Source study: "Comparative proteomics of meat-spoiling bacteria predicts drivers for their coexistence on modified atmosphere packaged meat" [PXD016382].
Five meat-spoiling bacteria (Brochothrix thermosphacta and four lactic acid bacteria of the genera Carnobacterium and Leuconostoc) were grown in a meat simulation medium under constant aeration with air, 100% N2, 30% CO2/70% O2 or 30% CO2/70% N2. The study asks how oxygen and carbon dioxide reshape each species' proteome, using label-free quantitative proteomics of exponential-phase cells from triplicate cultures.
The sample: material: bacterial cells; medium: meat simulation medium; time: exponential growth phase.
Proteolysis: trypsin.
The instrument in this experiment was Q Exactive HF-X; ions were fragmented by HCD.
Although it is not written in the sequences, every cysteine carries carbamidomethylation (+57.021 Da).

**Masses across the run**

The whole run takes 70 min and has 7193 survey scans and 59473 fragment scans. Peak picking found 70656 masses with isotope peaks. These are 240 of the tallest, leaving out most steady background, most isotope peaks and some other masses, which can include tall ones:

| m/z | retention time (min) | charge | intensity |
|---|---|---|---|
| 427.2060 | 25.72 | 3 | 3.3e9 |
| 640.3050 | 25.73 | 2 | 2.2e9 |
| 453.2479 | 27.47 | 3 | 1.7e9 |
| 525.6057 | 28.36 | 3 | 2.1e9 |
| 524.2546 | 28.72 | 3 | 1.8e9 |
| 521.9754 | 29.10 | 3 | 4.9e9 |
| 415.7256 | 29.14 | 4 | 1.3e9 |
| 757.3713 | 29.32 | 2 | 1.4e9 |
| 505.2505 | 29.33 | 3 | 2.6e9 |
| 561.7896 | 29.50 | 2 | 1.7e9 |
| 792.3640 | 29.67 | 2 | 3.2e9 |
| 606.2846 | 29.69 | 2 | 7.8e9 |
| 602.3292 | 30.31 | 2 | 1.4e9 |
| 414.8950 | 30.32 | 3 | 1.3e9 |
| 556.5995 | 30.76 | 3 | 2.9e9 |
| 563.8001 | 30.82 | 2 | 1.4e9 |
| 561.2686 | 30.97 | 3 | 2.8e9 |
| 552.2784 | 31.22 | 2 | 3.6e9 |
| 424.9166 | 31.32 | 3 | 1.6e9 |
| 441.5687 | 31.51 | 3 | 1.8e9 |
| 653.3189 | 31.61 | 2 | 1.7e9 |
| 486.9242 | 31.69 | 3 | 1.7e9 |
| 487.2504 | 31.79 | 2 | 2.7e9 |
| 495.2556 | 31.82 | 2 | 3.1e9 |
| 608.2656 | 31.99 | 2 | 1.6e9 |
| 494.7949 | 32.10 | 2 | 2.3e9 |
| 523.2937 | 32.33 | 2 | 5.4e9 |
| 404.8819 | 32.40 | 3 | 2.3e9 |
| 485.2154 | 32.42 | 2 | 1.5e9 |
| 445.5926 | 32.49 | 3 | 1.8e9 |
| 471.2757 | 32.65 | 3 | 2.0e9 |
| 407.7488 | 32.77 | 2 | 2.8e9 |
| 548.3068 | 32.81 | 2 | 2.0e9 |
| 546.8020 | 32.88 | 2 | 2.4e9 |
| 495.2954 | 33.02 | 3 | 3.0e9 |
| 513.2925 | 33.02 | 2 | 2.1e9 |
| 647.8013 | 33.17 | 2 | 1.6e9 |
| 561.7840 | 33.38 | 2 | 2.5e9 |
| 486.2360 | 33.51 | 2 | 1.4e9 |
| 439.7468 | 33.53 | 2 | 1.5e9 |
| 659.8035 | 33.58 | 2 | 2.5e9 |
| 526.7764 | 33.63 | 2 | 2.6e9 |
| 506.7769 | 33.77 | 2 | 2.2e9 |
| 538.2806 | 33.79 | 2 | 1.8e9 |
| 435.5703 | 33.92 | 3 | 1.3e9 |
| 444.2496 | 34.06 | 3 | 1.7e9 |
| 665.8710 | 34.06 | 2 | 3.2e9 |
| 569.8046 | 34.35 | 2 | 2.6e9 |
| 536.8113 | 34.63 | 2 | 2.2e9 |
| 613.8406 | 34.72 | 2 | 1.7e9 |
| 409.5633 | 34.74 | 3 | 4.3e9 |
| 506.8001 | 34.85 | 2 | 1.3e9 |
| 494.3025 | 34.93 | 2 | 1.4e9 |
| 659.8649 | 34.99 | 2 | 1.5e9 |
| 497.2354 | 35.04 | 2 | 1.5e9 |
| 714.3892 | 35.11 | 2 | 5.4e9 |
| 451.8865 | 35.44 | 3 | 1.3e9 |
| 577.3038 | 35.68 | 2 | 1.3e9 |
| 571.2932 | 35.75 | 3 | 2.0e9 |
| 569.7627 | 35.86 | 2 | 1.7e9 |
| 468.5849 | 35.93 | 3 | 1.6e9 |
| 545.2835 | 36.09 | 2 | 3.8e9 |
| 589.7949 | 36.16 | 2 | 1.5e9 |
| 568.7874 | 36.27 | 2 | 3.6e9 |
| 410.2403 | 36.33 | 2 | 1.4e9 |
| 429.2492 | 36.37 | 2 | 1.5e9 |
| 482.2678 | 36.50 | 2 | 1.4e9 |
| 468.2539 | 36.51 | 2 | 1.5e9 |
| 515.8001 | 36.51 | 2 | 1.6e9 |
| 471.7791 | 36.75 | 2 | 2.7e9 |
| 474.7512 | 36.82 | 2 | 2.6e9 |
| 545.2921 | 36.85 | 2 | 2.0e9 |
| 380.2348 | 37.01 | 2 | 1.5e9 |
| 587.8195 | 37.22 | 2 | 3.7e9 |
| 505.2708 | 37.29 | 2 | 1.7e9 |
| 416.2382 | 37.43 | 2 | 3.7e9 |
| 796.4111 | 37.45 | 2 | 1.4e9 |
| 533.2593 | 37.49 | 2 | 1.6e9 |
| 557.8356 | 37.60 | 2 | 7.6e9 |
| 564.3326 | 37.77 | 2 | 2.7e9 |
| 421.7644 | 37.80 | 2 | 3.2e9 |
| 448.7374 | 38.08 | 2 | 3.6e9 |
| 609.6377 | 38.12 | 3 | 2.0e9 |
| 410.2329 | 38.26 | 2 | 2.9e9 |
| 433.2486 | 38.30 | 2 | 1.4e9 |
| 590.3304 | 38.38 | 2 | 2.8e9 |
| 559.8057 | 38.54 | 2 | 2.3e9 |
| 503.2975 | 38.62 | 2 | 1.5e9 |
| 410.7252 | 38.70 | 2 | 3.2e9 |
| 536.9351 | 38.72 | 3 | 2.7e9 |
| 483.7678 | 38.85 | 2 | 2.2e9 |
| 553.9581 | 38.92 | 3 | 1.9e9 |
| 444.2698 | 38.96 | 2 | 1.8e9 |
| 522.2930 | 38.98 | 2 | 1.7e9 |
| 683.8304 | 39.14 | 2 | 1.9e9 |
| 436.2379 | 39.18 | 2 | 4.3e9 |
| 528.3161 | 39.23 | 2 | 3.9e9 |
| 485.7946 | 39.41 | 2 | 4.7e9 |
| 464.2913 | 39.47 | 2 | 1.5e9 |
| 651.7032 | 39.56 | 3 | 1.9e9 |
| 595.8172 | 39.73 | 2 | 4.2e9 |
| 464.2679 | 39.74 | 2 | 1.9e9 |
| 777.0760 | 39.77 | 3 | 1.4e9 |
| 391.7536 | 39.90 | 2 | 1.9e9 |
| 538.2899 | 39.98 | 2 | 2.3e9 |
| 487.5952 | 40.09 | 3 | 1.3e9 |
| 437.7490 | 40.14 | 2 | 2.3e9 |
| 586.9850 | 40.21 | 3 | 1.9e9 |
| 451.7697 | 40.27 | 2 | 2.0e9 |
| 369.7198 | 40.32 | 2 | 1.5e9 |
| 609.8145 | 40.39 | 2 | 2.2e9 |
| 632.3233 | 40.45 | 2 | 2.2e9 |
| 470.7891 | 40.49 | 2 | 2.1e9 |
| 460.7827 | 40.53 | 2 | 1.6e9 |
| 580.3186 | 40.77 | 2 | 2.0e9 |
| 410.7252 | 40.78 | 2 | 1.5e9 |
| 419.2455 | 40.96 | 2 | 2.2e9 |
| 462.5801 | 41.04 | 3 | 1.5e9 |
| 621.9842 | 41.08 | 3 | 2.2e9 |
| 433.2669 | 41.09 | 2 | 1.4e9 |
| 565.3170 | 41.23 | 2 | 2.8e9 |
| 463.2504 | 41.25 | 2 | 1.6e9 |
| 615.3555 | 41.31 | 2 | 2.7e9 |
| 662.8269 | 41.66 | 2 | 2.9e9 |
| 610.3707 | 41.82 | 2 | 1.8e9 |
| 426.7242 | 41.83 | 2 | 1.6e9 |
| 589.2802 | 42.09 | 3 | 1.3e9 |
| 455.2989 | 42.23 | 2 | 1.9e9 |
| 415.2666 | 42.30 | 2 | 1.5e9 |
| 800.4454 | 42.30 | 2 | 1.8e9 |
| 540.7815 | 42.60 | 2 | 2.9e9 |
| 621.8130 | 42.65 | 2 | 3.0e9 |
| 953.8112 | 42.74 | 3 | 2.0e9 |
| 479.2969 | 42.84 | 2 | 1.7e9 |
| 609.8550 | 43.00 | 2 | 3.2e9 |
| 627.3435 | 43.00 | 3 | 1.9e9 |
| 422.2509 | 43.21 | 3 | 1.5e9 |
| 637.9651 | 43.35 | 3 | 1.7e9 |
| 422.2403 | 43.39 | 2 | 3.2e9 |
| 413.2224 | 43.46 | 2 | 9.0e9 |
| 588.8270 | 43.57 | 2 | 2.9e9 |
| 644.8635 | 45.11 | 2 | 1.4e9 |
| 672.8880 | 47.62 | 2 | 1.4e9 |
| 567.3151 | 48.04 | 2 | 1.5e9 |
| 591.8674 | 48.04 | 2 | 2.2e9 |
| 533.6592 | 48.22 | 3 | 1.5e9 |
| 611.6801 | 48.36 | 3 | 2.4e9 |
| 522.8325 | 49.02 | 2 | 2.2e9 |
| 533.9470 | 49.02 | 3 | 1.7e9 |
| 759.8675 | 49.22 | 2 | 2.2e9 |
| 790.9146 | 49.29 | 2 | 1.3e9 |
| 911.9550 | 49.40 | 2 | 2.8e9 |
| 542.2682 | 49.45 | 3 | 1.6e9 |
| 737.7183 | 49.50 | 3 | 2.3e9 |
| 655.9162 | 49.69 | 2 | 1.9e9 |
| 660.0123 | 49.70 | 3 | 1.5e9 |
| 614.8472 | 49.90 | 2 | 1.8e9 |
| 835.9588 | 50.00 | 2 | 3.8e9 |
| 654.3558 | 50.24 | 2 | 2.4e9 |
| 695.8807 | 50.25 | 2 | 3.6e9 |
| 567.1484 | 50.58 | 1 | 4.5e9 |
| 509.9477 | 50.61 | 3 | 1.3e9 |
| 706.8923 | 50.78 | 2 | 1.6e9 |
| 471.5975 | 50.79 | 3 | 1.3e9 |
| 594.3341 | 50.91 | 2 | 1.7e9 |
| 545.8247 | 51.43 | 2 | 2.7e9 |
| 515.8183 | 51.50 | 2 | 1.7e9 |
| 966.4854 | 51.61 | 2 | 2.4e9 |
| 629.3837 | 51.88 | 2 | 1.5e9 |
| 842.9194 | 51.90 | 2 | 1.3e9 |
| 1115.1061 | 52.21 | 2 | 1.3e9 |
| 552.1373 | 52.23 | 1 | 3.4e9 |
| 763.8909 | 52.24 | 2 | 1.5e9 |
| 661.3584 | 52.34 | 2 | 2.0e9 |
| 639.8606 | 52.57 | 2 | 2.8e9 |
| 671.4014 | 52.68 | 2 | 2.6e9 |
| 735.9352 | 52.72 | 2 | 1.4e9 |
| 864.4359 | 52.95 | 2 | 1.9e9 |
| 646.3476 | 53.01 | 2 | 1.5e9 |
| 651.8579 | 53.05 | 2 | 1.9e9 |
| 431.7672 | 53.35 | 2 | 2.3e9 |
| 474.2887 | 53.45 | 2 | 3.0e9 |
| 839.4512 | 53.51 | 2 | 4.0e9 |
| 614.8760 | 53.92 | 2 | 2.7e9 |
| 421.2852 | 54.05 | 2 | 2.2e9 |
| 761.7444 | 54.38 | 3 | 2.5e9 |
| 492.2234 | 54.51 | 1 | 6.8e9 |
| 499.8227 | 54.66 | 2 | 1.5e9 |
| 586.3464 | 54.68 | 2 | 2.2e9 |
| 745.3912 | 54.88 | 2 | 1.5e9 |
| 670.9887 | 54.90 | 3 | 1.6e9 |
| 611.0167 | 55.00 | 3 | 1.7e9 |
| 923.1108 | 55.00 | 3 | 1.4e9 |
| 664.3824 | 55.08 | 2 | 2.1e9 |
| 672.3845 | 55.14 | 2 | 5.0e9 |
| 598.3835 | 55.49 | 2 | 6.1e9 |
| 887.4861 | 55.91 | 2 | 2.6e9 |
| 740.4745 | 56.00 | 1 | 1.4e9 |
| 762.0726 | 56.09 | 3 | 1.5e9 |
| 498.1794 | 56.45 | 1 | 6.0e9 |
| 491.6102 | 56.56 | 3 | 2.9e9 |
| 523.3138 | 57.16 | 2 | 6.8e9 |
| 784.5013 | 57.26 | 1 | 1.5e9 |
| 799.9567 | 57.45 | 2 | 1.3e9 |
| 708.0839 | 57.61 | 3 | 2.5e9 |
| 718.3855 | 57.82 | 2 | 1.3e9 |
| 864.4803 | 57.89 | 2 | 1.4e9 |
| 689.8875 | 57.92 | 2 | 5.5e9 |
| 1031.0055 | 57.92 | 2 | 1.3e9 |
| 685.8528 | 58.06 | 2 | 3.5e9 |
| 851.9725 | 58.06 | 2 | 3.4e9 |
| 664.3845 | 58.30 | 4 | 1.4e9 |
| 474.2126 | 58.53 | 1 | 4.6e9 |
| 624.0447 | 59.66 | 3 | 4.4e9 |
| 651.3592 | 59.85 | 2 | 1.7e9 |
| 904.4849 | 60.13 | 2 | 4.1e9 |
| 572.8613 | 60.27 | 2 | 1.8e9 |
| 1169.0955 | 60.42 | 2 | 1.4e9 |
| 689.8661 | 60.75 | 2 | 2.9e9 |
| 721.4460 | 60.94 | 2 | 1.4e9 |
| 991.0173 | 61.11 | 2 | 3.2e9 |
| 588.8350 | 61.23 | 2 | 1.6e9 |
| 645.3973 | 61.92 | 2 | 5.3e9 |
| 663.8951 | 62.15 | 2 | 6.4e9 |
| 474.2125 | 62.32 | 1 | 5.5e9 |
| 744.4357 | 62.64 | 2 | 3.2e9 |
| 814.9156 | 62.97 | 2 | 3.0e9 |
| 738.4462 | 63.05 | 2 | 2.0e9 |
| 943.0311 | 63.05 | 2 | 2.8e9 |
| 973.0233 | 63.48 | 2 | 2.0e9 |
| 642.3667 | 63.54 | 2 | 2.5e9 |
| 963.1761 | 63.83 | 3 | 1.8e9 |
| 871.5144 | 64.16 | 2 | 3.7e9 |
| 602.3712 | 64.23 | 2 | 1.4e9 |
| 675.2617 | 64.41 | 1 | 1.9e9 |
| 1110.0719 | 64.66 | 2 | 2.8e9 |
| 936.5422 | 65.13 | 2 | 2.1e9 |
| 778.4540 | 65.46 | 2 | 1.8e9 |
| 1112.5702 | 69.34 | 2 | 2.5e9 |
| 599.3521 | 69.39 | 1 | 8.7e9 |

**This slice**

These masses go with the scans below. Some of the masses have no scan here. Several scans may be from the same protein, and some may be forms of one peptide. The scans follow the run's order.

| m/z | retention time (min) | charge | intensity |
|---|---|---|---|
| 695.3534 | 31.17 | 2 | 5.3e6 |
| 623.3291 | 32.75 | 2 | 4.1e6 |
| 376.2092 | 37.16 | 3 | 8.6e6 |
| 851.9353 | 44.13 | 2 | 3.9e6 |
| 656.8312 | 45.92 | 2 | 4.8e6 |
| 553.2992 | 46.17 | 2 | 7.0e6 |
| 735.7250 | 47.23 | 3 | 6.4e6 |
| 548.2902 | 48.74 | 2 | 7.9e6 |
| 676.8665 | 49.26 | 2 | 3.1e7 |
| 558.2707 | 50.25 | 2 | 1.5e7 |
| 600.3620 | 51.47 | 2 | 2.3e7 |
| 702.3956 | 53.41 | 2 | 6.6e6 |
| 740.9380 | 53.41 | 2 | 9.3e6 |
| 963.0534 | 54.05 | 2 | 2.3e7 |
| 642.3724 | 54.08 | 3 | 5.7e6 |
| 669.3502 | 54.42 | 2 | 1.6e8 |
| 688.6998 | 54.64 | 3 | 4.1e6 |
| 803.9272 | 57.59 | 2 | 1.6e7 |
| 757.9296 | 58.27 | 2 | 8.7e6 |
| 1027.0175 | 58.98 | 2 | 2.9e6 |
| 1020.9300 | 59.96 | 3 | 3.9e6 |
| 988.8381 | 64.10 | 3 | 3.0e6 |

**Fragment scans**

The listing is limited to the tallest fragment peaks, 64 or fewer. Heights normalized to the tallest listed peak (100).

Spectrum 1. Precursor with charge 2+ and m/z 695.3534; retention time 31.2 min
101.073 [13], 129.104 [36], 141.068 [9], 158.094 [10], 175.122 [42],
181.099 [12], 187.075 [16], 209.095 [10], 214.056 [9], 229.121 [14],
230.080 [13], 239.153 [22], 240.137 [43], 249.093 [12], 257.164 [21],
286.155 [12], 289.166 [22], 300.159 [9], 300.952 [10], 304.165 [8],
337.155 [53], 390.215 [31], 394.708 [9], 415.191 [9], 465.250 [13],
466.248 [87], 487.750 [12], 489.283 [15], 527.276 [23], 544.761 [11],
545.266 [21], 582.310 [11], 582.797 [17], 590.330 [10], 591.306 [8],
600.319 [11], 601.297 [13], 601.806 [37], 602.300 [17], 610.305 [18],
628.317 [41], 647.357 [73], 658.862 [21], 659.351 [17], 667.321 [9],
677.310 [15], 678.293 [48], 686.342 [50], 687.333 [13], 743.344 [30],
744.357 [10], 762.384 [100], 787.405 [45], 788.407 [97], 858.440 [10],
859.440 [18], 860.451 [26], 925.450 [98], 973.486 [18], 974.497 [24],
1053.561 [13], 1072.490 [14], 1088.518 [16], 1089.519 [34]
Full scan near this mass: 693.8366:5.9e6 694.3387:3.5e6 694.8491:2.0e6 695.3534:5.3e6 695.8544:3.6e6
Fragment assignments:
175.122  y1 +R
289.166  y3 +GG
390.215  y4 +T
489.283  y5 +V
590.330  y6 +T
647.357  y7 +G
762.384  y8 +D
925.450  y9 +Y
527.276  y10^2 +K
591.306  y11^2 +Q
209.095  b2 +(pyro)-QP
337.155  b3 +Q
465.250  b4 +K
628.317  b5 +Y
743.344  b6 +D
158.094  y1-NH3
582.797  y11-NH3^2
610.305  b5-H2O
181.099  a2
600.319  a5
686.342  precursor-H2O^2
257.164  QK internal
101.073  Q immonium
Best hit: (pyro)-QPQKYDGTVTGGR, confident

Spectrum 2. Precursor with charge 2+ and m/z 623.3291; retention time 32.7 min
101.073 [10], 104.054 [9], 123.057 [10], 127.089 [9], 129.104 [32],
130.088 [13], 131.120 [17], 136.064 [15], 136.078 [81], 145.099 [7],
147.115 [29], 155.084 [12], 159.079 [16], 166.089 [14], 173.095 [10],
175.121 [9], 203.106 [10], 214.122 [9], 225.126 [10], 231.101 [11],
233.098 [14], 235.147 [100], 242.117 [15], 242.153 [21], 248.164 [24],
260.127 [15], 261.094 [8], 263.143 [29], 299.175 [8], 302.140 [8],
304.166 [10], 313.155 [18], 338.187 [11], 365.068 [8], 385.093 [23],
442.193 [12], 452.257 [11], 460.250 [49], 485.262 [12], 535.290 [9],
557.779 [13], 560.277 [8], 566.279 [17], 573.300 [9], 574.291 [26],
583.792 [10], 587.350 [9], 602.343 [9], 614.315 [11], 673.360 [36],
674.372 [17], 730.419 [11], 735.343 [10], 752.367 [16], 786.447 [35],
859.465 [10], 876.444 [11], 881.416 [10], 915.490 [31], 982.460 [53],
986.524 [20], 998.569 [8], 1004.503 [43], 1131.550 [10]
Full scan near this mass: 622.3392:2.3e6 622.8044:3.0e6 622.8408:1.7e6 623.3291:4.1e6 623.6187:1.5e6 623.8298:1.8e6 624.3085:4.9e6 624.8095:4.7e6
Fragment assignments:
147.115  y1 +K
248.164  y2 +T
460.250  y4 +PD
574.291  y5 +N
673.360  y6 +V
786.447  y7 +I
915.490  y8 +E
986.524  y9 +A
159.079  b2 +TG
260.127  b3 +T
573.300  b6 +AEI
129.104  y1-H2O
130.088  y1-NH3
535.290  y10-H2O^2
242.117  b3-H2O
313.155  b4-H2O
302.140  TAE internal
Best hit: TGTAEIVNPDTK, confident
Probably mixed in: YVTEQGDSFAK/2 at m/z 622.80, with b2 263.143, y4 452.257, y7 752.367, y8 881.416, y9 982.460

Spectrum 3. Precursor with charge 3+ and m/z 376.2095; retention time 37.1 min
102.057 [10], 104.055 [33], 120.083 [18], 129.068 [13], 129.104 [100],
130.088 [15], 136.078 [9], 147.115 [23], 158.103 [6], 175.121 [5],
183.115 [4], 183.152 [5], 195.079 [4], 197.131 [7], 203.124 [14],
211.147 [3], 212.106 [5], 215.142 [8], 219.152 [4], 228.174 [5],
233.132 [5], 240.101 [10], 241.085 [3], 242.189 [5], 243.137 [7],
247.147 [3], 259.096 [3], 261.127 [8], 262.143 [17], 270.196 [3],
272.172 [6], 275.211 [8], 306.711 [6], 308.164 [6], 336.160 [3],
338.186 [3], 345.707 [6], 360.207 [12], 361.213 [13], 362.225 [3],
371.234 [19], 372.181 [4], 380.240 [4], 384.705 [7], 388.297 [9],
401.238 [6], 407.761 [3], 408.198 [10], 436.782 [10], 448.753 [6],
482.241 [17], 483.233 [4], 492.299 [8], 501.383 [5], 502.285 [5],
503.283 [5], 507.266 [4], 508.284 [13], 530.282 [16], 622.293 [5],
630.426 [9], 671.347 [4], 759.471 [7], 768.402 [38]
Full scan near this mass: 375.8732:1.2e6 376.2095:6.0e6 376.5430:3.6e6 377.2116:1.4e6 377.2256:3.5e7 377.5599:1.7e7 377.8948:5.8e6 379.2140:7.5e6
Fragment assignments:
147.115  y1 +K
262.143  y2 +D
361.213  y3 +V
508.284  y4 +F
671.347  y5 +Y
768.402  y6 +P
384.705  y6^2
448.753  y7^2 +K
129.104  y1-H2O
130.088  y1-NH3
482.241  b8-NH3^2
203.124  a2
408.198  PYF internal
507.266  PYFV internal
622.293  PYFVD internal
104.055  M immonium
120.083  F immonium
136.078  Y immonium
Best hit: MVKPYFVDK, confident

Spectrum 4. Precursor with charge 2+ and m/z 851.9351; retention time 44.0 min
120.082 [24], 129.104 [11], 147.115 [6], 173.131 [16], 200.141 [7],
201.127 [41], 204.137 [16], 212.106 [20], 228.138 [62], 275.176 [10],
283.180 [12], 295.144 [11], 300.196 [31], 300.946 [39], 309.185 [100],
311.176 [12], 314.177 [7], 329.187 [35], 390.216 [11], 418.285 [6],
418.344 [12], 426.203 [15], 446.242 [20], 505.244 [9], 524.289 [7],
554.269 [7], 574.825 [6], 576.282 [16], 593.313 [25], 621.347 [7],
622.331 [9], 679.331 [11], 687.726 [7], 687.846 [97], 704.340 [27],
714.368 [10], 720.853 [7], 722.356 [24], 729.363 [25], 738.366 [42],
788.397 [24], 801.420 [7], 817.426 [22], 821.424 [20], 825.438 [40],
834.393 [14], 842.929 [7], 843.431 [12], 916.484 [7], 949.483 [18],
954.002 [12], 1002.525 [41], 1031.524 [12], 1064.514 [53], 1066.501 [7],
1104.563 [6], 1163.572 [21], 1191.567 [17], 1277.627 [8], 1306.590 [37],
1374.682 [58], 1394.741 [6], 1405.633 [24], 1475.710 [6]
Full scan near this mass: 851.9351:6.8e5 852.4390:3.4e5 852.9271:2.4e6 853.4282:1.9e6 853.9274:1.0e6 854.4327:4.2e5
Fragment assignments:
147.115  y1 +K
204.137  y2 +G
275.176  y3 +A
446.242  y5 +GN
593.313  y6 +F
722.356  y7 +E
821.424  y8 +V
949.483  y9 +Q
1064.514  y10 +D
1163.572  y11 +V
1277.627  y12 +N
1374.682  y13 +P
687.846  y13^2
1475.710  y14 +T
738.366  y14^2
228.138  b2 +LN
329.187  b3 +T
129.104  y1-H2O
576.282  y6-NH3
704.340  y7-H2O
679.331  y13-NH3^2
729.363  y14-H2O^2
311.176  b3-H2O
621.347  b6-H2O
622.331  b6-NH3
200.141  a2
842.929  precursor-H2O^2
843.431  precursor-NH3^2
212.106  PN internal
426.203  PNVD internal
120.082  F immonium
Best hit: LNTPNVDQVEFGNAGK, confident
Probably mixed in: SIVVDCDVIQADGGTR/2 at m/z 852.93, with b2 201.127, b3 300.196, y4 390.216, y5 505.244, y8 817.426, y10 1031.524, y12 1306.590

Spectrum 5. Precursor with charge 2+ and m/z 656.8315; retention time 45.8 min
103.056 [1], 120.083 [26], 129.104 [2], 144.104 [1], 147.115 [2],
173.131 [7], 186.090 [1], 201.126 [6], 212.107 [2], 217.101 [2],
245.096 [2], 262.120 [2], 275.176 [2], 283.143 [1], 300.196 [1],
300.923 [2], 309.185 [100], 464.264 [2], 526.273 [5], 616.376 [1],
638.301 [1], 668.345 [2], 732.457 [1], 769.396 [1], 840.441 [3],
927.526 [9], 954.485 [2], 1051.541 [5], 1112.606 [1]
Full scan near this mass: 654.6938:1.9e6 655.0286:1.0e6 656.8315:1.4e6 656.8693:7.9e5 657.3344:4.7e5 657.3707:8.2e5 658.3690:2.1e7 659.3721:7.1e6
Fragment assignments:
147.115  y1 +K
668.345  y6
769.396  y7 +T
840.441  y8 +A
954.485  y9 +N
1051.541  y10 +P
526.273  y10^2
262.120  b2 +FN
129.104  y1-H2O
245.096  b2-NH3
283.143  PNA internal
120.083  F immonium
Best hit: FNPNATFMSGVK, confident

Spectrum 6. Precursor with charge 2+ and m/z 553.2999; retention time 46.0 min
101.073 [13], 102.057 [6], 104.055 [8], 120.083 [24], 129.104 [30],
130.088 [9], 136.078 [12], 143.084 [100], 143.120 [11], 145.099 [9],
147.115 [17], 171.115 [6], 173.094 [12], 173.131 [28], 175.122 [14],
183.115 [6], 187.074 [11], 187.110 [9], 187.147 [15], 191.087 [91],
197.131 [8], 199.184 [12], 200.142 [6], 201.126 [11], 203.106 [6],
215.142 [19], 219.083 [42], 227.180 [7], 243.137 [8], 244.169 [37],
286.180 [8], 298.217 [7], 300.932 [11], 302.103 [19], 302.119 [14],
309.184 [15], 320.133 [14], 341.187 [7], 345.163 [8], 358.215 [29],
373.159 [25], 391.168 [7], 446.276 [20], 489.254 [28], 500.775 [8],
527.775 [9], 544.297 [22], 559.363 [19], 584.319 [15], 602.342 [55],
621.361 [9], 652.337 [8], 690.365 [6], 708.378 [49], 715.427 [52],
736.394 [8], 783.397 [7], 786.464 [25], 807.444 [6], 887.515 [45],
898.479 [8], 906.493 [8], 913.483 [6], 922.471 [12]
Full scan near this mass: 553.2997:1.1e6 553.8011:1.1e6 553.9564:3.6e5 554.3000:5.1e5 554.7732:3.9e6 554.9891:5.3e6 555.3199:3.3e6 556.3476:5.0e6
Fragment assignments:
147.115  y1 +K
244.169  y2 +P
358.215  y3 +N
489.254  y4 +M
602.342  y5 +L
715.427  y6 +I
786.464  y7 +A
887.515  y8 +T
219.083  b2 +SM
320.133  b3 +T
391.168  b4 +A
129.104  y1-H2O
130.088  y1-NH3
341.187  y3-NH3
500.775  y9-H2O^2
302.119  b3-H2O
373.159  b4-H2O
191.087  a2
544.297  precursor-H2O^2
145.099  TA-CO internal
173.094  TA internal
199.184  IL-CO internal
227.180  IL internal
286.180  TAI internal
298.217  AIL internal
104.055  M immonium
Best hit: SMTAILMNPK, confident

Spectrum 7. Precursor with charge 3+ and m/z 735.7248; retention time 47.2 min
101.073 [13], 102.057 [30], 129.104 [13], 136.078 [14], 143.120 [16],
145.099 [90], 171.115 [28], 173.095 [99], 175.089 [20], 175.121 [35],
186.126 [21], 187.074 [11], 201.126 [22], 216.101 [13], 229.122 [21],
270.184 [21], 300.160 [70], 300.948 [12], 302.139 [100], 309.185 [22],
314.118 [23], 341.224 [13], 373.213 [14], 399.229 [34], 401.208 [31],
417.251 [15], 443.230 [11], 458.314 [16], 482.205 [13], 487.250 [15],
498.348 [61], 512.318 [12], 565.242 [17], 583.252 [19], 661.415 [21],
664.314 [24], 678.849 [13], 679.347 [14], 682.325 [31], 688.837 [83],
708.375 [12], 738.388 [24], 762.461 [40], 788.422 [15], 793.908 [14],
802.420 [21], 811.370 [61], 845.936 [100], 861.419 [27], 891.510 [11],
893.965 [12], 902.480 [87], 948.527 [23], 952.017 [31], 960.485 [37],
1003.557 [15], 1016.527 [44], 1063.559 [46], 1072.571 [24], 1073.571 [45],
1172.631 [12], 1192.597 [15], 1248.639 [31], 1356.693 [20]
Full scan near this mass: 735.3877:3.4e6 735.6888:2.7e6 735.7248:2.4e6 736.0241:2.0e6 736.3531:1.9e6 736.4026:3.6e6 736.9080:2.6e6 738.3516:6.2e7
Fragment assignments:
175.121  y1 +R
417.251  y3 +LE
788.422  y6 +EEI
1003.557  y8 +SK
1248.639  y10 +NM
738.388  y12^2 +NI
802.420  y13^2 +Q
845.936  y14^2 +S
902.480  y15^2 +L
952.017  y16^2 +V
1016.527  y17^2 +E
173.095  b2 +TA
302.139  b3 +E
401.208  b4 +V
793.908  y13-NH3^2
893.965  y15-NH3^2
145.099  a2
373.213  a4
201.126  LS internal
216.101  SQ internal
229.122  EV internal
300.160  AEV internal
443.230  LSQN internal
101.073  Q immonium
102.057  E immonium
Best hit: TAEVLSQNINMSKEEILER isolated at M+1, confident

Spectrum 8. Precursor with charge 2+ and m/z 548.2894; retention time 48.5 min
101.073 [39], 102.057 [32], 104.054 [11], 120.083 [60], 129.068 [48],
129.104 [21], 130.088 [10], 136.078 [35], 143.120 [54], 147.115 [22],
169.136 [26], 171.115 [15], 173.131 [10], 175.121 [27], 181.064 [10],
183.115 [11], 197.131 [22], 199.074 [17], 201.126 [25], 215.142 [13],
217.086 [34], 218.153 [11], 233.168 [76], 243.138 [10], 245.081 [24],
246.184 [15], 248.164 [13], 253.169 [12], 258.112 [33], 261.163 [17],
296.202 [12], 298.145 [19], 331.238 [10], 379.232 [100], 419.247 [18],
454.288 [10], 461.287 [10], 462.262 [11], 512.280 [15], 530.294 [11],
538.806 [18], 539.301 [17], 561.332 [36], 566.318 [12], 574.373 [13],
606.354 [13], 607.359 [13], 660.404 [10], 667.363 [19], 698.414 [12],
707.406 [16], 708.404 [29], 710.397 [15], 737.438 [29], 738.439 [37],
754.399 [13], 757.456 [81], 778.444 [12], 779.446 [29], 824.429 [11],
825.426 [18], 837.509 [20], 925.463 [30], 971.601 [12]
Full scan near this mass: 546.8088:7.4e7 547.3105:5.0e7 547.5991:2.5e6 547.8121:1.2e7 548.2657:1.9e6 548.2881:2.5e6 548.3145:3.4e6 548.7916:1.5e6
Fragment assignments:
175.121  y1 +R
419.247  y3 +PF
566.318  y4 +F
667.363  y5 +T
754.399  y6 +S
925.463  y8 +GN
171.115  b2 +GI
143.120  a2
120.083  F immonium
Best hit: GIGNSTFPFR, confident

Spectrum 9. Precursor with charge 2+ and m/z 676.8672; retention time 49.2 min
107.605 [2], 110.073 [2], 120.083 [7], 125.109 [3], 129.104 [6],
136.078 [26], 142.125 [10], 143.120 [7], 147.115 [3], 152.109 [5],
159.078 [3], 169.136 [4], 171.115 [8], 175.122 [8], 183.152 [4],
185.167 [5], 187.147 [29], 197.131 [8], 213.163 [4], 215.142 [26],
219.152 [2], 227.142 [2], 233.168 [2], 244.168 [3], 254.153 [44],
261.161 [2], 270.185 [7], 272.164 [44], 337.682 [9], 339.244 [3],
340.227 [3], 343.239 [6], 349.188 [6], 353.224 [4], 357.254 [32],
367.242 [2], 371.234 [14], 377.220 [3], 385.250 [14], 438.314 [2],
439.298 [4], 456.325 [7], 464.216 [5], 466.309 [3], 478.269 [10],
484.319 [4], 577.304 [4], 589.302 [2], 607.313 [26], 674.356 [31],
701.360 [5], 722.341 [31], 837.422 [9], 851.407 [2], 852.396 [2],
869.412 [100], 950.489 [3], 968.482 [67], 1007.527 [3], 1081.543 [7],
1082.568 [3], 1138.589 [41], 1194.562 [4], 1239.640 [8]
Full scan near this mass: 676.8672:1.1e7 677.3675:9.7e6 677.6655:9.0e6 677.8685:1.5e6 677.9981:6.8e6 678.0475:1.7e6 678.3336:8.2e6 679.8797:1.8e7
Fragment assignments:
175.122  y1 +R
377.220  y3 +TT
478.269  y4 +T
607.313  y5 +E
722.341  y6 +D
869.412  y7 +F
968.482  y8 +V
1138.589  y10 +GL
1239.640  y11 +T
215.142  b2 +LT
272.164  b3 +G
385.250  b4 +L
484.319  b5 +V
589.302  y5-H2O
851.407  y7-H2O
197.131  b2-H2O
254.153  b3-H2O
367.242  b4-H2O
466.309  b5-H2O
187.147  a2
244.168  a3
357.254  a4
456.325  a5
143.120  GL-CO internal
159.078  TG internal
171.115  GL internal
185.167  LV-CO internal
213.163  LV internal
270.185  GLV internal
371.234  TGLV internal
120.083  F immonium
Best hit: LTGLVFDETTTR, confident
Probably mixed in: KMNPMVYCGLYPIDSSR/3 at m/z 677.66, with y3 349.188, y4 464.216, y5 577.304, y6 674.356, b6 701.360, y7 837.422, y9 1007.527, b10 1194.562

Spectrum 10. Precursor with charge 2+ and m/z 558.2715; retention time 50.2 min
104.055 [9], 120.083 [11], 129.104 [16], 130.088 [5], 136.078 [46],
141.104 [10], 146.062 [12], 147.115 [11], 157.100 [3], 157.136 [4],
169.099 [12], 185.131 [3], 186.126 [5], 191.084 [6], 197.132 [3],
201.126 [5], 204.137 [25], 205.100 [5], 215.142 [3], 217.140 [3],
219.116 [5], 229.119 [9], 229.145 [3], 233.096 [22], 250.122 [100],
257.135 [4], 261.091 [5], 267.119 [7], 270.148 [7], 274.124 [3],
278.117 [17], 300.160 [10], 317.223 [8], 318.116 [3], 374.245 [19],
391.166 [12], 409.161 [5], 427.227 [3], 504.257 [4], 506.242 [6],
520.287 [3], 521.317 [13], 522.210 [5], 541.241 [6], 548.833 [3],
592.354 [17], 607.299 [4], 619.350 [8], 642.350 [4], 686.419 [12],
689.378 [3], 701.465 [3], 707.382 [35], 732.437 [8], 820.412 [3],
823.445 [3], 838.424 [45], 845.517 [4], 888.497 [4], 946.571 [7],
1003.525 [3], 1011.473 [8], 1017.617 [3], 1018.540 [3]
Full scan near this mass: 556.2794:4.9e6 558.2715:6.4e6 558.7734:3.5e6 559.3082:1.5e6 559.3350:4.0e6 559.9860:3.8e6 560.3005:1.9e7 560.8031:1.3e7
Fragment assignments:
147.115  y1 +K
204.137  y2 +G
317.223  y3 +I
374.245  y4 +G
521.317  y5 +F
592.354  y6 +A
707.382  y7 +D
838.424  y8 +M
278.117  b2 +NY
409.161  b3 +M
129.104  y1-H2O
130.088  y1-NH3
186.126  y2-H2O
689.378  y7-H2O
820.412  y8-H2O
261.091  b2-NH3
250.122  a2
205.100  FG internal
219.116  AF internal
318.116  MDA internal
391.166  DAFG internal
104.055  M immonium
120.083  F immonium
136.078  Y immonium
Best hit: NYMDAFGIGK, confident

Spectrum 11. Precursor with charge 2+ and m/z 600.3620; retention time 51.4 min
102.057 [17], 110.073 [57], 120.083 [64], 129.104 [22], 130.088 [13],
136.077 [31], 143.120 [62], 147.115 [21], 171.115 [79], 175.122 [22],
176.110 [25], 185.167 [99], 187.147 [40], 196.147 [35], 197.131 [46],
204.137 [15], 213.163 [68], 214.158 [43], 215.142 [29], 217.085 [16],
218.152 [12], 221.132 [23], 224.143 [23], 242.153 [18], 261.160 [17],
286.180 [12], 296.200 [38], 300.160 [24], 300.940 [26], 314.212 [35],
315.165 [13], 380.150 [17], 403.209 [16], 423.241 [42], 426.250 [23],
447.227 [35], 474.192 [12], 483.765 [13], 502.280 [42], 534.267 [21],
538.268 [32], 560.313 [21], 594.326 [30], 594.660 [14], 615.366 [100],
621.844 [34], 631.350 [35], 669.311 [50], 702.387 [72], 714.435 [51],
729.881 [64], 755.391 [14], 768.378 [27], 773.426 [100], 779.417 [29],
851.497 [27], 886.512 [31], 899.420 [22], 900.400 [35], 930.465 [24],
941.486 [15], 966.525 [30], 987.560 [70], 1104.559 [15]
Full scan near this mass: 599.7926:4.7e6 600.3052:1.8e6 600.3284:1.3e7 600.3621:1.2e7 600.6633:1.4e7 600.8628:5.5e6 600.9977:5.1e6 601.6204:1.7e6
Fragment assignments:
147.115  y1 +K
204.137  y2 +G
447.227  y4 +NE
560.313  y5 +L
631.350  y6 +A
702.387  y7 +A
773.426  y8 +A
886.512  y9 +L
987.560  y10 +T
213.163  b2 +VL
314.212  b3 +T
129.104  y1-H2O
130.088  y1-NH3
296.200  b3-H2O
185.167  a2
286.180  TLA internal
102.057  E immonium
Best hit: VLTLAAALNEGK, confident
Probably mixed in: QLVSEYLDHVIVNNR/3 at m/z 600.33, with y1 175.122, b2 242.153, y3 403.209, y4 502.280, y5 615.366, y6 714.435, y7 851.497, y8 966.525

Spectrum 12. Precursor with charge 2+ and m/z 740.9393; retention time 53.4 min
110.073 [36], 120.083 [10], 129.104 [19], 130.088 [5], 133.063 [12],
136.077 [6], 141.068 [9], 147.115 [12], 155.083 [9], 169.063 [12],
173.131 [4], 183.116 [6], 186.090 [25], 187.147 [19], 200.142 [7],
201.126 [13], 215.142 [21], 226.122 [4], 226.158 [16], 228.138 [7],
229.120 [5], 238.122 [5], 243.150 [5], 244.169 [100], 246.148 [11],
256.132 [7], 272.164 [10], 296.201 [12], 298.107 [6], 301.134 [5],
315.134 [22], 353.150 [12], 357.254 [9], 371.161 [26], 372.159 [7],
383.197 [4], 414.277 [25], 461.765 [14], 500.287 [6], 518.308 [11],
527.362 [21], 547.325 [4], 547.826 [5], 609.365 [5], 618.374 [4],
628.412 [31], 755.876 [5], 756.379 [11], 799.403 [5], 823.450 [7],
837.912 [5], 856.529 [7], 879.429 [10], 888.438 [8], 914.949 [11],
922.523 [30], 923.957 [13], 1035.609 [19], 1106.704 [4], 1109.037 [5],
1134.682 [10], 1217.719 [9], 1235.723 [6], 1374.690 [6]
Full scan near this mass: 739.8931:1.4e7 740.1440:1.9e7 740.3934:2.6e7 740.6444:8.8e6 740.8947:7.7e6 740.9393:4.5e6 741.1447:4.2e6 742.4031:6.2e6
Fragment assignments:
133.063  y1 +N
246.148  y2 +L
823.450  b7
922.523  b8 +V
461.765  b8^2
1035.609  b9 +I
518.308  b9^2
1134.682  b10 +V
1235.723  b11 +T
228.138  y2-H2O
229.120  y2-NH3
1217.719  b11-H2O
609.365  b11-H2O^2
Best hit: VNNRPELVIVTLN, fairly confident

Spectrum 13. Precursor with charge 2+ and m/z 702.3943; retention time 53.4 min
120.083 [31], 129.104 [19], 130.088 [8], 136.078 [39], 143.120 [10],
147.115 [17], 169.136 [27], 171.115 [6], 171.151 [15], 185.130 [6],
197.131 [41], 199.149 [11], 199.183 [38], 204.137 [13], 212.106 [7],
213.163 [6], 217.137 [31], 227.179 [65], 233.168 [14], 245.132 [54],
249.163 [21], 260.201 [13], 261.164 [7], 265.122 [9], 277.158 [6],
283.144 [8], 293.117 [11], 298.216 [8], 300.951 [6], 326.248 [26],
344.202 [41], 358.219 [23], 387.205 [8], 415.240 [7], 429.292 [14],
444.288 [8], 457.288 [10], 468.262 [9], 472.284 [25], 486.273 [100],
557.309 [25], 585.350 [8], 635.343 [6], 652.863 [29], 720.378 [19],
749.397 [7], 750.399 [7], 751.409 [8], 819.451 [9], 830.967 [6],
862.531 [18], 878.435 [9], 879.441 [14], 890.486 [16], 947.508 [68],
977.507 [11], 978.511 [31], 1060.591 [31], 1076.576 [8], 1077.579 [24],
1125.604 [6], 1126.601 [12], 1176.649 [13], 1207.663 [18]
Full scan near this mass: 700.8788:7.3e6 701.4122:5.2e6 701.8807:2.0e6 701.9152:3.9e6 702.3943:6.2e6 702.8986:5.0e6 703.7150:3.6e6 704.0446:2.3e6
Fragment assignments:
147.115  y1 +K
204.137  y2 +G
486.273  y5 +PGQ
557.309  y6 +A
720.378  y7 +Y
890.486  y9 +GL
947.508  y10 +G
1060.591  y11 +I
1207.663  y12 +F
652.863  y13^2 +P
197.131  b2 +VP
344.202  b3 +F
457.288  b4 +I
129.104  y1-H2O
130.088  y1-NH3
169.136  a2
429.292  a4
143.120  IG-CO internal
171.115  IG internal
217.137  PF-CO internal
233.168  FI-CO internal
245.132  PF internal
249.163  LY-CO internal
261.164  FI internal
277.158  LY internal
283.144  PGQ internal
358.219  PFI internal
415.240  PFIG internal
585.350  PFIGGL internal
120.083  F immonium
136.078  Y immonium
Best hit: VPFIGGLYAPGQGK, fairly confident
Probably mixed in: LLVVVENYPDLK/2 at m/z 701.42, with b2 227.179, y2 260.201, b3 326.248, y4 472.284, y6 749.397, y7 878.435, y8 977.507, y9 1076.576

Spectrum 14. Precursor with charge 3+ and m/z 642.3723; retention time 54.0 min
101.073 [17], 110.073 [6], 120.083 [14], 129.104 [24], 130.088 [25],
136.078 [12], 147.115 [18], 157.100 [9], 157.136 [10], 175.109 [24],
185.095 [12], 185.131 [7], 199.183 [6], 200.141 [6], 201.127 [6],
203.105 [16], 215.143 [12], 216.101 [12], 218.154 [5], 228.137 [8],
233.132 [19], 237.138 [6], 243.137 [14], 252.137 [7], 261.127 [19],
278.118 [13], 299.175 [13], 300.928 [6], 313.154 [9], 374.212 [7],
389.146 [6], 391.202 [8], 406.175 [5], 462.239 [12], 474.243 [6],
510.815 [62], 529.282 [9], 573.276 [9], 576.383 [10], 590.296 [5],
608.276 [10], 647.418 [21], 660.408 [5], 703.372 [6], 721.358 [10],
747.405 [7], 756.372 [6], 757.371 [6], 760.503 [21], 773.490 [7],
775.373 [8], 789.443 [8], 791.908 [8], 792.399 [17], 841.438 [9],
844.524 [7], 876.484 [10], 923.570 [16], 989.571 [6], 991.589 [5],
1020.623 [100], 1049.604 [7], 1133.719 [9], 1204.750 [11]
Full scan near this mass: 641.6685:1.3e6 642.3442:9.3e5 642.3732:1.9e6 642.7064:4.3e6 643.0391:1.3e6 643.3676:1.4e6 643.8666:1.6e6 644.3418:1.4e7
Fragment assignments:
147.115  y1 +K
576.383  y5
647.418  y6 +A
760.503  y7 +L
923.570  y8 +Y
1020.623  y9 +P
510.815  y9^2
1133.719  y10 +I
1204.750  y11 +A
203.105  b2 +TT
608.276  b5 +QYN
721.358  b6 +I
792.399  b7 +A
129.104  y1-H2O
130.088  y1-NH3
185.095  b2-H2O
313.154  b3-H2O
775.373  b7-NH3
175.109  a2
157.136  IA-CO internal
185.131  IA internal
200.141  NI-CO internal
201.127  SL internal
228.137  NI internal
233.132  PY-CO internal
261.127  PY internal
278.118  YN internal
299.175  NIA internal
374.212  IPY internal
391.202  YNI internal
406.175  QYN internal
462.239  YNIA internal
101.073  Q immonium
136.078  Y immonium
Best hit: TTQYNIAIPYLATSLKK, confident

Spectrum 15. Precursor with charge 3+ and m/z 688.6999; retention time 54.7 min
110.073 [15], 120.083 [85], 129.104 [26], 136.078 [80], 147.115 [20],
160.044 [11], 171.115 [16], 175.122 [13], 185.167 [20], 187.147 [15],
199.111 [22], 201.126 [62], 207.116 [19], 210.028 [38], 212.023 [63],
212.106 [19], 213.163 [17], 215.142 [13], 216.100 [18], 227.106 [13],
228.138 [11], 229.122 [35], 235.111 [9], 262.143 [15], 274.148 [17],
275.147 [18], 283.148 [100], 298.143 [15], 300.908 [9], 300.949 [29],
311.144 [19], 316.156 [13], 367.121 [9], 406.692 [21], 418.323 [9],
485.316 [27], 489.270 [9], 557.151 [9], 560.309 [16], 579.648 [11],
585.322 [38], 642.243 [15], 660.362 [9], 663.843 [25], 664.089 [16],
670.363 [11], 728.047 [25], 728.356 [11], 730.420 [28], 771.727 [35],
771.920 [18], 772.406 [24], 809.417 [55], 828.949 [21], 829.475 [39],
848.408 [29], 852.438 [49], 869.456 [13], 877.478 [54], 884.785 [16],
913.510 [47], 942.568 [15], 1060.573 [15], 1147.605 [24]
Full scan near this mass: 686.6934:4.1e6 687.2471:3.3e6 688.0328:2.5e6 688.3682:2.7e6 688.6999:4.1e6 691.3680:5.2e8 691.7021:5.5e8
Fragment assignments:
147.115  y1 +K
262.143  y2 +D
489.270  y4 +QV
560.309  y5 +A
730.420  y7 +GL
829.475  y8 +V
942.568  y9 +L
771.920  y15^2
828.949  y16^2 +N
877.478  y17^2 +P
585.322  y17^3
311.144  b2 +FY
852.438  b16^2
129.104  y1-H2O
283.148  a2
110.073  H immonium
120.083  F immonium
136.078  Y immonium
Best hit: FYPNGTFASHLVGLAQVDK, confident

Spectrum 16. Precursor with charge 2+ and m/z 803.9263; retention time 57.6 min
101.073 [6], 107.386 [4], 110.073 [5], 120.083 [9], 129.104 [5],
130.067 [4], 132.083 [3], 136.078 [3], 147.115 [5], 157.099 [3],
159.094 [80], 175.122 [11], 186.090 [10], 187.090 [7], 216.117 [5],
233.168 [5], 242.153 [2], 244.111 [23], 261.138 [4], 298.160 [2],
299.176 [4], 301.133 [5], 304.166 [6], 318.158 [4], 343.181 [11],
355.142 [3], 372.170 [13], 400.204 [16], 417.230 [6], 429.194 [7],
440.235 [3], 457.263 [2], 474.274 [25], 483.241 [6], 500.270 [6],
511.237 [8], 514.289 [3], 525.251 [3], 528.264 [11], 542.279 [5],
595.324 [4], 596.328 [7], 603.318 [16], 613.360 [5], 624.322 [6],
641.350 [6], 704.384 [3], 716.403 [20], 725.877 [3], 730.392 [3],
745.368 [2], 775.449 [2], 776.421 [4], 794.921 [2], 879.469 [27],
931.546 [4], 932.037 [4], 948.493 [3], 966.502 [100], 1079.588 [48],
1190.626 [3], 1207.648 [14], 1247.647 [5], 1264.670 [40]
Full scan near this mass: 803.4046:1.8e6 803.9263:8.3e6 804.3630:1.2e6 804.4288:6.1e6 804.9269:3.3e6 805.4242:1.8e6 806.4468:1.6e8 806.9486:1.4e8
Fragment assignments:
175.122  y1 +R
304.166  y2 +E
474.274  y4 +GL
603.318  y5 +E
716.403  y6 +L
879.469  y7 +Y
440.235  y7^2
966.502  y8 +S
1079.588  y9 +I
1207.648  y10 +Q
1264.670  y11 +G
725.877  y12^2 +W
157.099  b2 +VG
343.181  b3 +W
400.204  b4 +G
528.264  b5 +Q
641.350  b6 +I
948.493  y8-H2O
1190.626  y10-NH3
595.324  y10-H2O^2
1247.647  y11-NH3
511.237  b5-NH3
624.322  b6-NH3
129.104  a2
500.270  a5
794.921  precursor-H2O^2
186.090  GQ internal
216.117  GW-CO internal
242.153  QI internal
244.111  GW internal
299.176  GQI internal
301.133  GWG internal
372.170  WGQ internal
429.194  GWGQ internal
101.073  Q immonium
136.078  Y immonium
159.094  W immonium
Best hit: VGWGQISYLEGLER, confident

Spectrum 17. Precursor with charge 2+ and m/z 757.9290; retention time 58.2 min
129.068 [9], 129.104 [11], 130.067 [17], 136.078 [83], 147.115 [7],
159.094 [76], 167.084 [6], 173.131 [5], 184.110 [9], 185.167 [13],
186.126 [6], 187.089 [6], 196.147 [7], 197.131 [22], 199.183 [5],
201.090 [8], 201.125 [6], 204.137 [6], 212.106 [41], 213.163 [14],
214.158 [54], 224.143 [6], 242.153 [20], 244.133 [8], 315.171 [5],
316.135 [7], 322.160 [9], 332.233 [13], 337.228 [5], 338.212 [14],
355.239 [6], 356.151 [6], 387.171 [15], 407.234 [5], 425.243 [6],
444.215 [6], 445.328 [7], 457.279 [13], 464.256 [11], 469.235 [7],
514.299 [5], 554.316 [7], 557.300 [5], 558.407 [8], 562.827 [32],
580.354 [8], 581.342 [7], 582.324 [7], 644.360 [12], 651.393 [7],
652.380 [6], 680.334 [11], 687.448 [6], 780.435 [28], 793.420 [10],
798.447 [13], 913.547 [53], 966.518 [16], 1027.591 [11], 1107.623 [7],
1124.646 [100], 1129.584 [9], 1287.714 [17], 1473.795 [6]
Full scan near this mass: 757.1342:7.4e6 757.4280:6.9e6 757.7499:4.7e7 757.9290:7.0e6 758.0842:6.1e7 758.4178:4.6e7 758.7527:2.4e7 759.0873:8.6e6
Fragment assignments: none
Best hit: no reliable match

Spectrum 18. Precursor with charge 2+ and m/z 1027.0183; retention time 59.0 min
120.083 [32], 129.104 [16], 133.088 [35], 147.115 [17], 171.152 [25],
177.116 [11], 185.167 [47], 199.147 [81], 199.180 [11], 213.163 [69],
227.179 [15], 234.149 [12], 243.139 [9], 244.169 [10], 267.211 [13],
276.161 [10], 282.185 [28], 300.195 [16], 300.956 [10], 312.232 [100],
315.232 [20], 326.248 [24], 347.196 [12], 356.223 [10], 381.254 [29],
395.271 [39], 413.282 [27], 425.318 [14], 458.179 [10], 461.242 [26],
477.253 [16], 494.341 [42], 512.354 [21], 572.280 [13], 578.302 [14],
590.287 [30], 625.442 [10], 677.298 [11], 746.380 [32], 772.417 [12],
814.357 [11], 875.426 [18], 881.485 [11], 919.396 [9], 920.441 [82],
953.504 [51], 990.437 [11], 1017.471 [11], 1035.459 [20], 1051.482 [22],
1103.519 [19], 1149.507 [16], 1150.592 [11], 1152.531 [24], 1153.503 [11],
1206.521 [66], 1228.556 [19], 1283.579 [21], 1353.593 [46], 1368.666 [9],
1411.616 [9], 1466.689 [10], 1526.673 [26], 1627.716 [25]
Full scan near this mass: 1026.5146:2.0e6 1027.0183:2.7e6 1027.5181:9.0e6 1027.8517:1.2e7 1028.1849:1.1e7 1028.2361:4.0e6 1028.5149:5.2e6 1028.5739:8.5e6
Fragment assignments:
147.115  y1 +K
234.149  y2 +S
477.253  y4 +GW
578.302  y5 +T
920.441  y8 +PNM
1051.482  y9 +M
1152.531  y10 +T
1283.579  y11 +M
1526.673  y14 +N(deam)GA
1627.716  y15 +T
814.357  y15^2
199.147  b2 +VV
312.232  b3 +L
425.318  b4 +L
129.104  y1-H2O
171.152  a2
326.248  VLL internal
Best hit: VVLLTN(deam)GAMTMPNMTGWSK isolated at M+1, fairly confident

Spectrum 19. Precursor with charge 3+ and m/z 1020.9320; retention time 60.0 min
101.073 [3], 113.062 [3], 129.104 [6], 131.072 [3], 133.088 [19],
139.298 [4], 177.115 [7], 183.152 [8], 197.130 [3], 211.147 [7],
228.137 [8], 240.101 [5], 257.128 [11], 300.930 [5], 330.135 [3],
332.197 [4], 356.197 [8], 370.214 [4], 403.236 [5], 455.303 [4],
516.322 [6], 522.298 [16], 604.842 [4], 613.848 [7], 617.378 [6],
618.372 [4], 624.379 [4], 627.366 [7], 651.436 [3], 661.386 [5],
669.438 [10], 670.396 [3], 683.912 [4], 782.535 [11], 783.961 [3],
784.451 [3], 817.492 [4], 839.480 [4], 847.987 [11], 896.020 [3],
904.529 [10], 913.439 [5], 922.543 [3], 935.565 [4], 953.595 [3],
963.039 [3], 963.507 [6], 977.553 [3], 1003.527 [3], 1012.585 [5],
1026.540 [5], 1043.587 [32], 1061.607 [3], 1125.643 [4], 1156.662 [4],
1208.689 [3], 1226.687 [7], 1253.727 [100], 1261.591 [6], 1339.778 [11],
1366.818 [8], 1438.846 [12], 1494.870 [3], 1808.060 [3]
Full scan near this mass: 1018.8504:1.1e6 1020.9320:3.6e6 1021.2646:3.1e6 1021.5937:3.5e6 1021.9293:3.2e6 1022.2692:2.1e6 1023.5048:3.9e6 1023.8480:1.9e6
Fragment assignments:
332.197  y3 +GQK
403.236  y4 +A
516.322  y5 +L
817.492  y8 +STI
1043.587  y10 +PE
522.298  y10^2
1156.662  y11 +L
1253.727  y12 +P
627.366  y12^2
1366.818  y13 +L
683.912  y13^2
1494.870  y14 +Q
455.303  b4
669.438  b6 +TI
953.595  b9 +IGN
1125.643  b11 +GD
1226.687  b12 +T
613.848  b12^2
1339.778  b13 +I
670.396  b13^2
1438.846  b14 +V
783.961  b15^2 +Q
847.987  b16^2 +Q
1808.060  b17 +L
904.529  b17^2
129.104  y1-H2O
651.436  b6-H2O
1208.689  b12-H2O
604.842  b12-H2O^2
661.386  b13-H2O^2
839.480  b16-NH3^2
896.020  b17-NH3^2
183.152  LP-CO internal
211.147  LP internal
228.137  LN internal
257.128  QQ internal
356.197  VQQ internal
370.214  QQL internal
101.073  Q immonium
Best hit: KLNVTIIGNGDTIVQQLPLPESTILAGQK, confident

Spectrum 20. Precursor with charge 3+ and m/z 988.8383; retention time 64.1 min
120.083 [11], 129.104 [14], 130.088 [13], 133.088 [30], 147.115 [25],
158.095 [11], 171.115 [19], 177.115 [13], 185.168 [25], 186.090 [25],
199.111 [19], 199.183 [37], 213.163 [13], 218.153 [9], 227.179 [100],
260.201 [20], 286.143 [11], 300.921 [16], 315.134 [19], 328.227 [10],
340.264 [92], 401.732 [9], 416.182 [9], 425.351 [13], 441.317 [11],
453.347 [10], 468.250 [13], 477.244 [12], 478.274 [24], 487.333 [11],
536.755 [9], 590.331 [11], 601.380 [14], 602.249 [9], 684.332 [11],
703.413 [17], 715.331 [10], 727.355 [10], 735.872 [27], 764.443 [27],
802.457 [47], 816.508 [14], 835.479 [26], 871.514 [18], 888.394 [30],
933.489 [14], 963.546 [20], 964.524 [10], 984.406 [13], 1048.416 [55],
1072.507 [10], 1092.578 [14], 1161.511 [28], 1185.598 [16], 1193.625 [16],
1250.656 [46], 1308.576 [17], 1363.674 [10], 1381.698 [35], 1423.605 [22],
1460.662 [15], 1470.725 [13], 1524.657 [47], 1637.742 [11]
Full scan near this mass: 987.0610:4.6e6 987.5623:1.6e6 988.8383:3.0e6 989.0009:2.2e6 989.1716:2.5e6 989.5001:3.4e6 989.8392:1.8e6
Fragment assignments:
147.115  y1 +K
260.201  y2 +L
487.333  y4 +NI
601.380  y5 +N
764.443  y6 +Y
835.479  y7 +A
963.546  y8 +Q
1092.578  y9 +E
1193.625  y10 +T
1250.656  y11 +G
1381.698  y12 +M
186.090  b2 +NA
315.134  b3 +E
416.182  b4 +T
602.249  b6 +GE
715.331  b7 +I
1072.507  b10 +KND
536.755  b10^2
1185.598  b11 +I
1470.725  b14 +LDG
735.872  b14^2
129.104  y1-H2O
130.088  y1-NH3
1363.674  y12-H2O
727.355  b14-NH3^2
158.095  a2
286.143  LDG internal
Best hit: NAETGEIKNDILDGIMGTEQAYNNILK, confident

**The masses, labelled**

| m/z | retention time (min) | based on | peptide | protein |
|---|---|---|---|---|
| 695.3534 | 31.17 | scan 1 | (pyro)-QPQKYDGTVTGGR | Penicillin-binding protein (A0A2R8A1Y5) |
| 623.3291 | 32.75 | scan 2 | TGTAEIVNPDTK | Penicillin-binding protein (A0A2R8A1Y5) |
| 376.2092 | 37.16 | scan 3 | MVKPYFVDK | Penicillin-binding protein (A0A2R8A1Y5) |
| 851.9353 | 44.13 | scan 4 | LNTPNVDQVEFGNAGK | Penicillin-binding protein (A0A2R8A1Y5) |
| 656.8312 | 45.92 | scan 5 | FNPNATFMSGVK | Penicillin-binding protein (A0A2R8A1Y5) |
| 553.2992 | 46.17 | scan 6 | SMTAILMNPK | Penicillin-binding protein (A0A2R8A1Y5) |
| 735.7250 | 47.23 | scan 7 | TAEVLSQNINMSKEEILER isolated at M+1 | Penicillin-binding protein (A0A2R8A1Y5) |
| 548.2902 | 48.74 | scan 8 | GIGNSTFPFR | Metallophosphoesterase (A0A2R7ZYR6) |
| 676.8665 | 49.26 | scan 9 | LTGLVFDETTTR | Penicillin-binding protein (A0A2R8A1Y5) |
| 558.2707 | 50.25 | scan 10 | NYMDAFGIGK | Penicillin-binding protein (A0A2R8A1Y5) |
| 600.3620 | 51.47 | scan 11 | VLTLAAALNEGK | Penicillin-binding protein (A0A2R8A1Y5) |
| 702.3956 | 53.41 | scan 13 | VPFIGGLYAPGQGK | Metallophosphoesterase (A0A2R7ZYR6) |
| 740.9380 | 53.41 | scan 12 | VNNRPELVIVTLN | Metallophosphoesterase (A0A2R7ZYR6) |
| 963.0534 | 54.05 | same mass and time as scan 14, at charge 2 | TTQYNIAIPYLATSLKK | Metallophosphoesterase (A0A2R7ZYR6) |
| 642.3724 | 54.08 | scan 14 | TTQYNIAIPYLATSLKK | Metallophosphoesterase (A0A2R7ZYR6) |
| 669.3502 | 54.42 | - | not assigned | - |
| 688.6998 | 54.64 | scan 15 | FYPNGTFASHLVGLAQVDK | Penicillin-binding protein (A0A2R8A1Y5) |
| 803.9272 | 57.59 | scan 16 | VGWGQISYLEGLER | Penicillin-binding protein (A0A2R8A1Y5) |
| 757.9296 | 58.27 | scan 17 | not assigned | - |
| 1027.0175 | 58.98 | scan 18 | VVLLTN(deam)GAMTMPNMTGWSK isolated at M+1 | Penicillin-binding protein (A0A2R8A1Y5) |
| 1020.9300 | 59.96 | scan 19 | KLNVTIIGNGDTIVQQLPLPESTILAGQK | Penicillin-binding protein (A0A2R8A1Y5) |
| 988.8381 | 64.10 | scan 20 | NAETGEIKNDILDGIMGTEQAYNNILK | Penicillin-binding protein (A0A2R8A1Y5) |

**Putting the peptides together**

- Scans 1, 2, 3, 4, 5, 6, 7, 9, 10, 11, 15, 16, 18, 19 and 20: 15 peptides of Penicillin-binding protein (CKN69_12160, A0A2R8A1Y5). These scans cover residues 109-143, 158-215, 275-284, 325-348, 361-374, 394-403, 454-462, 520-531, 563-575 and 627-674 of its 721 residues.
- Scans 8, 12, 13 and 14: 4 peptides of Metallophosphoesterase (CKN69_01780, A0A2R7ZYR6). These scans cover residues 27-43, 220-233 and 257-279 of its 279 residues.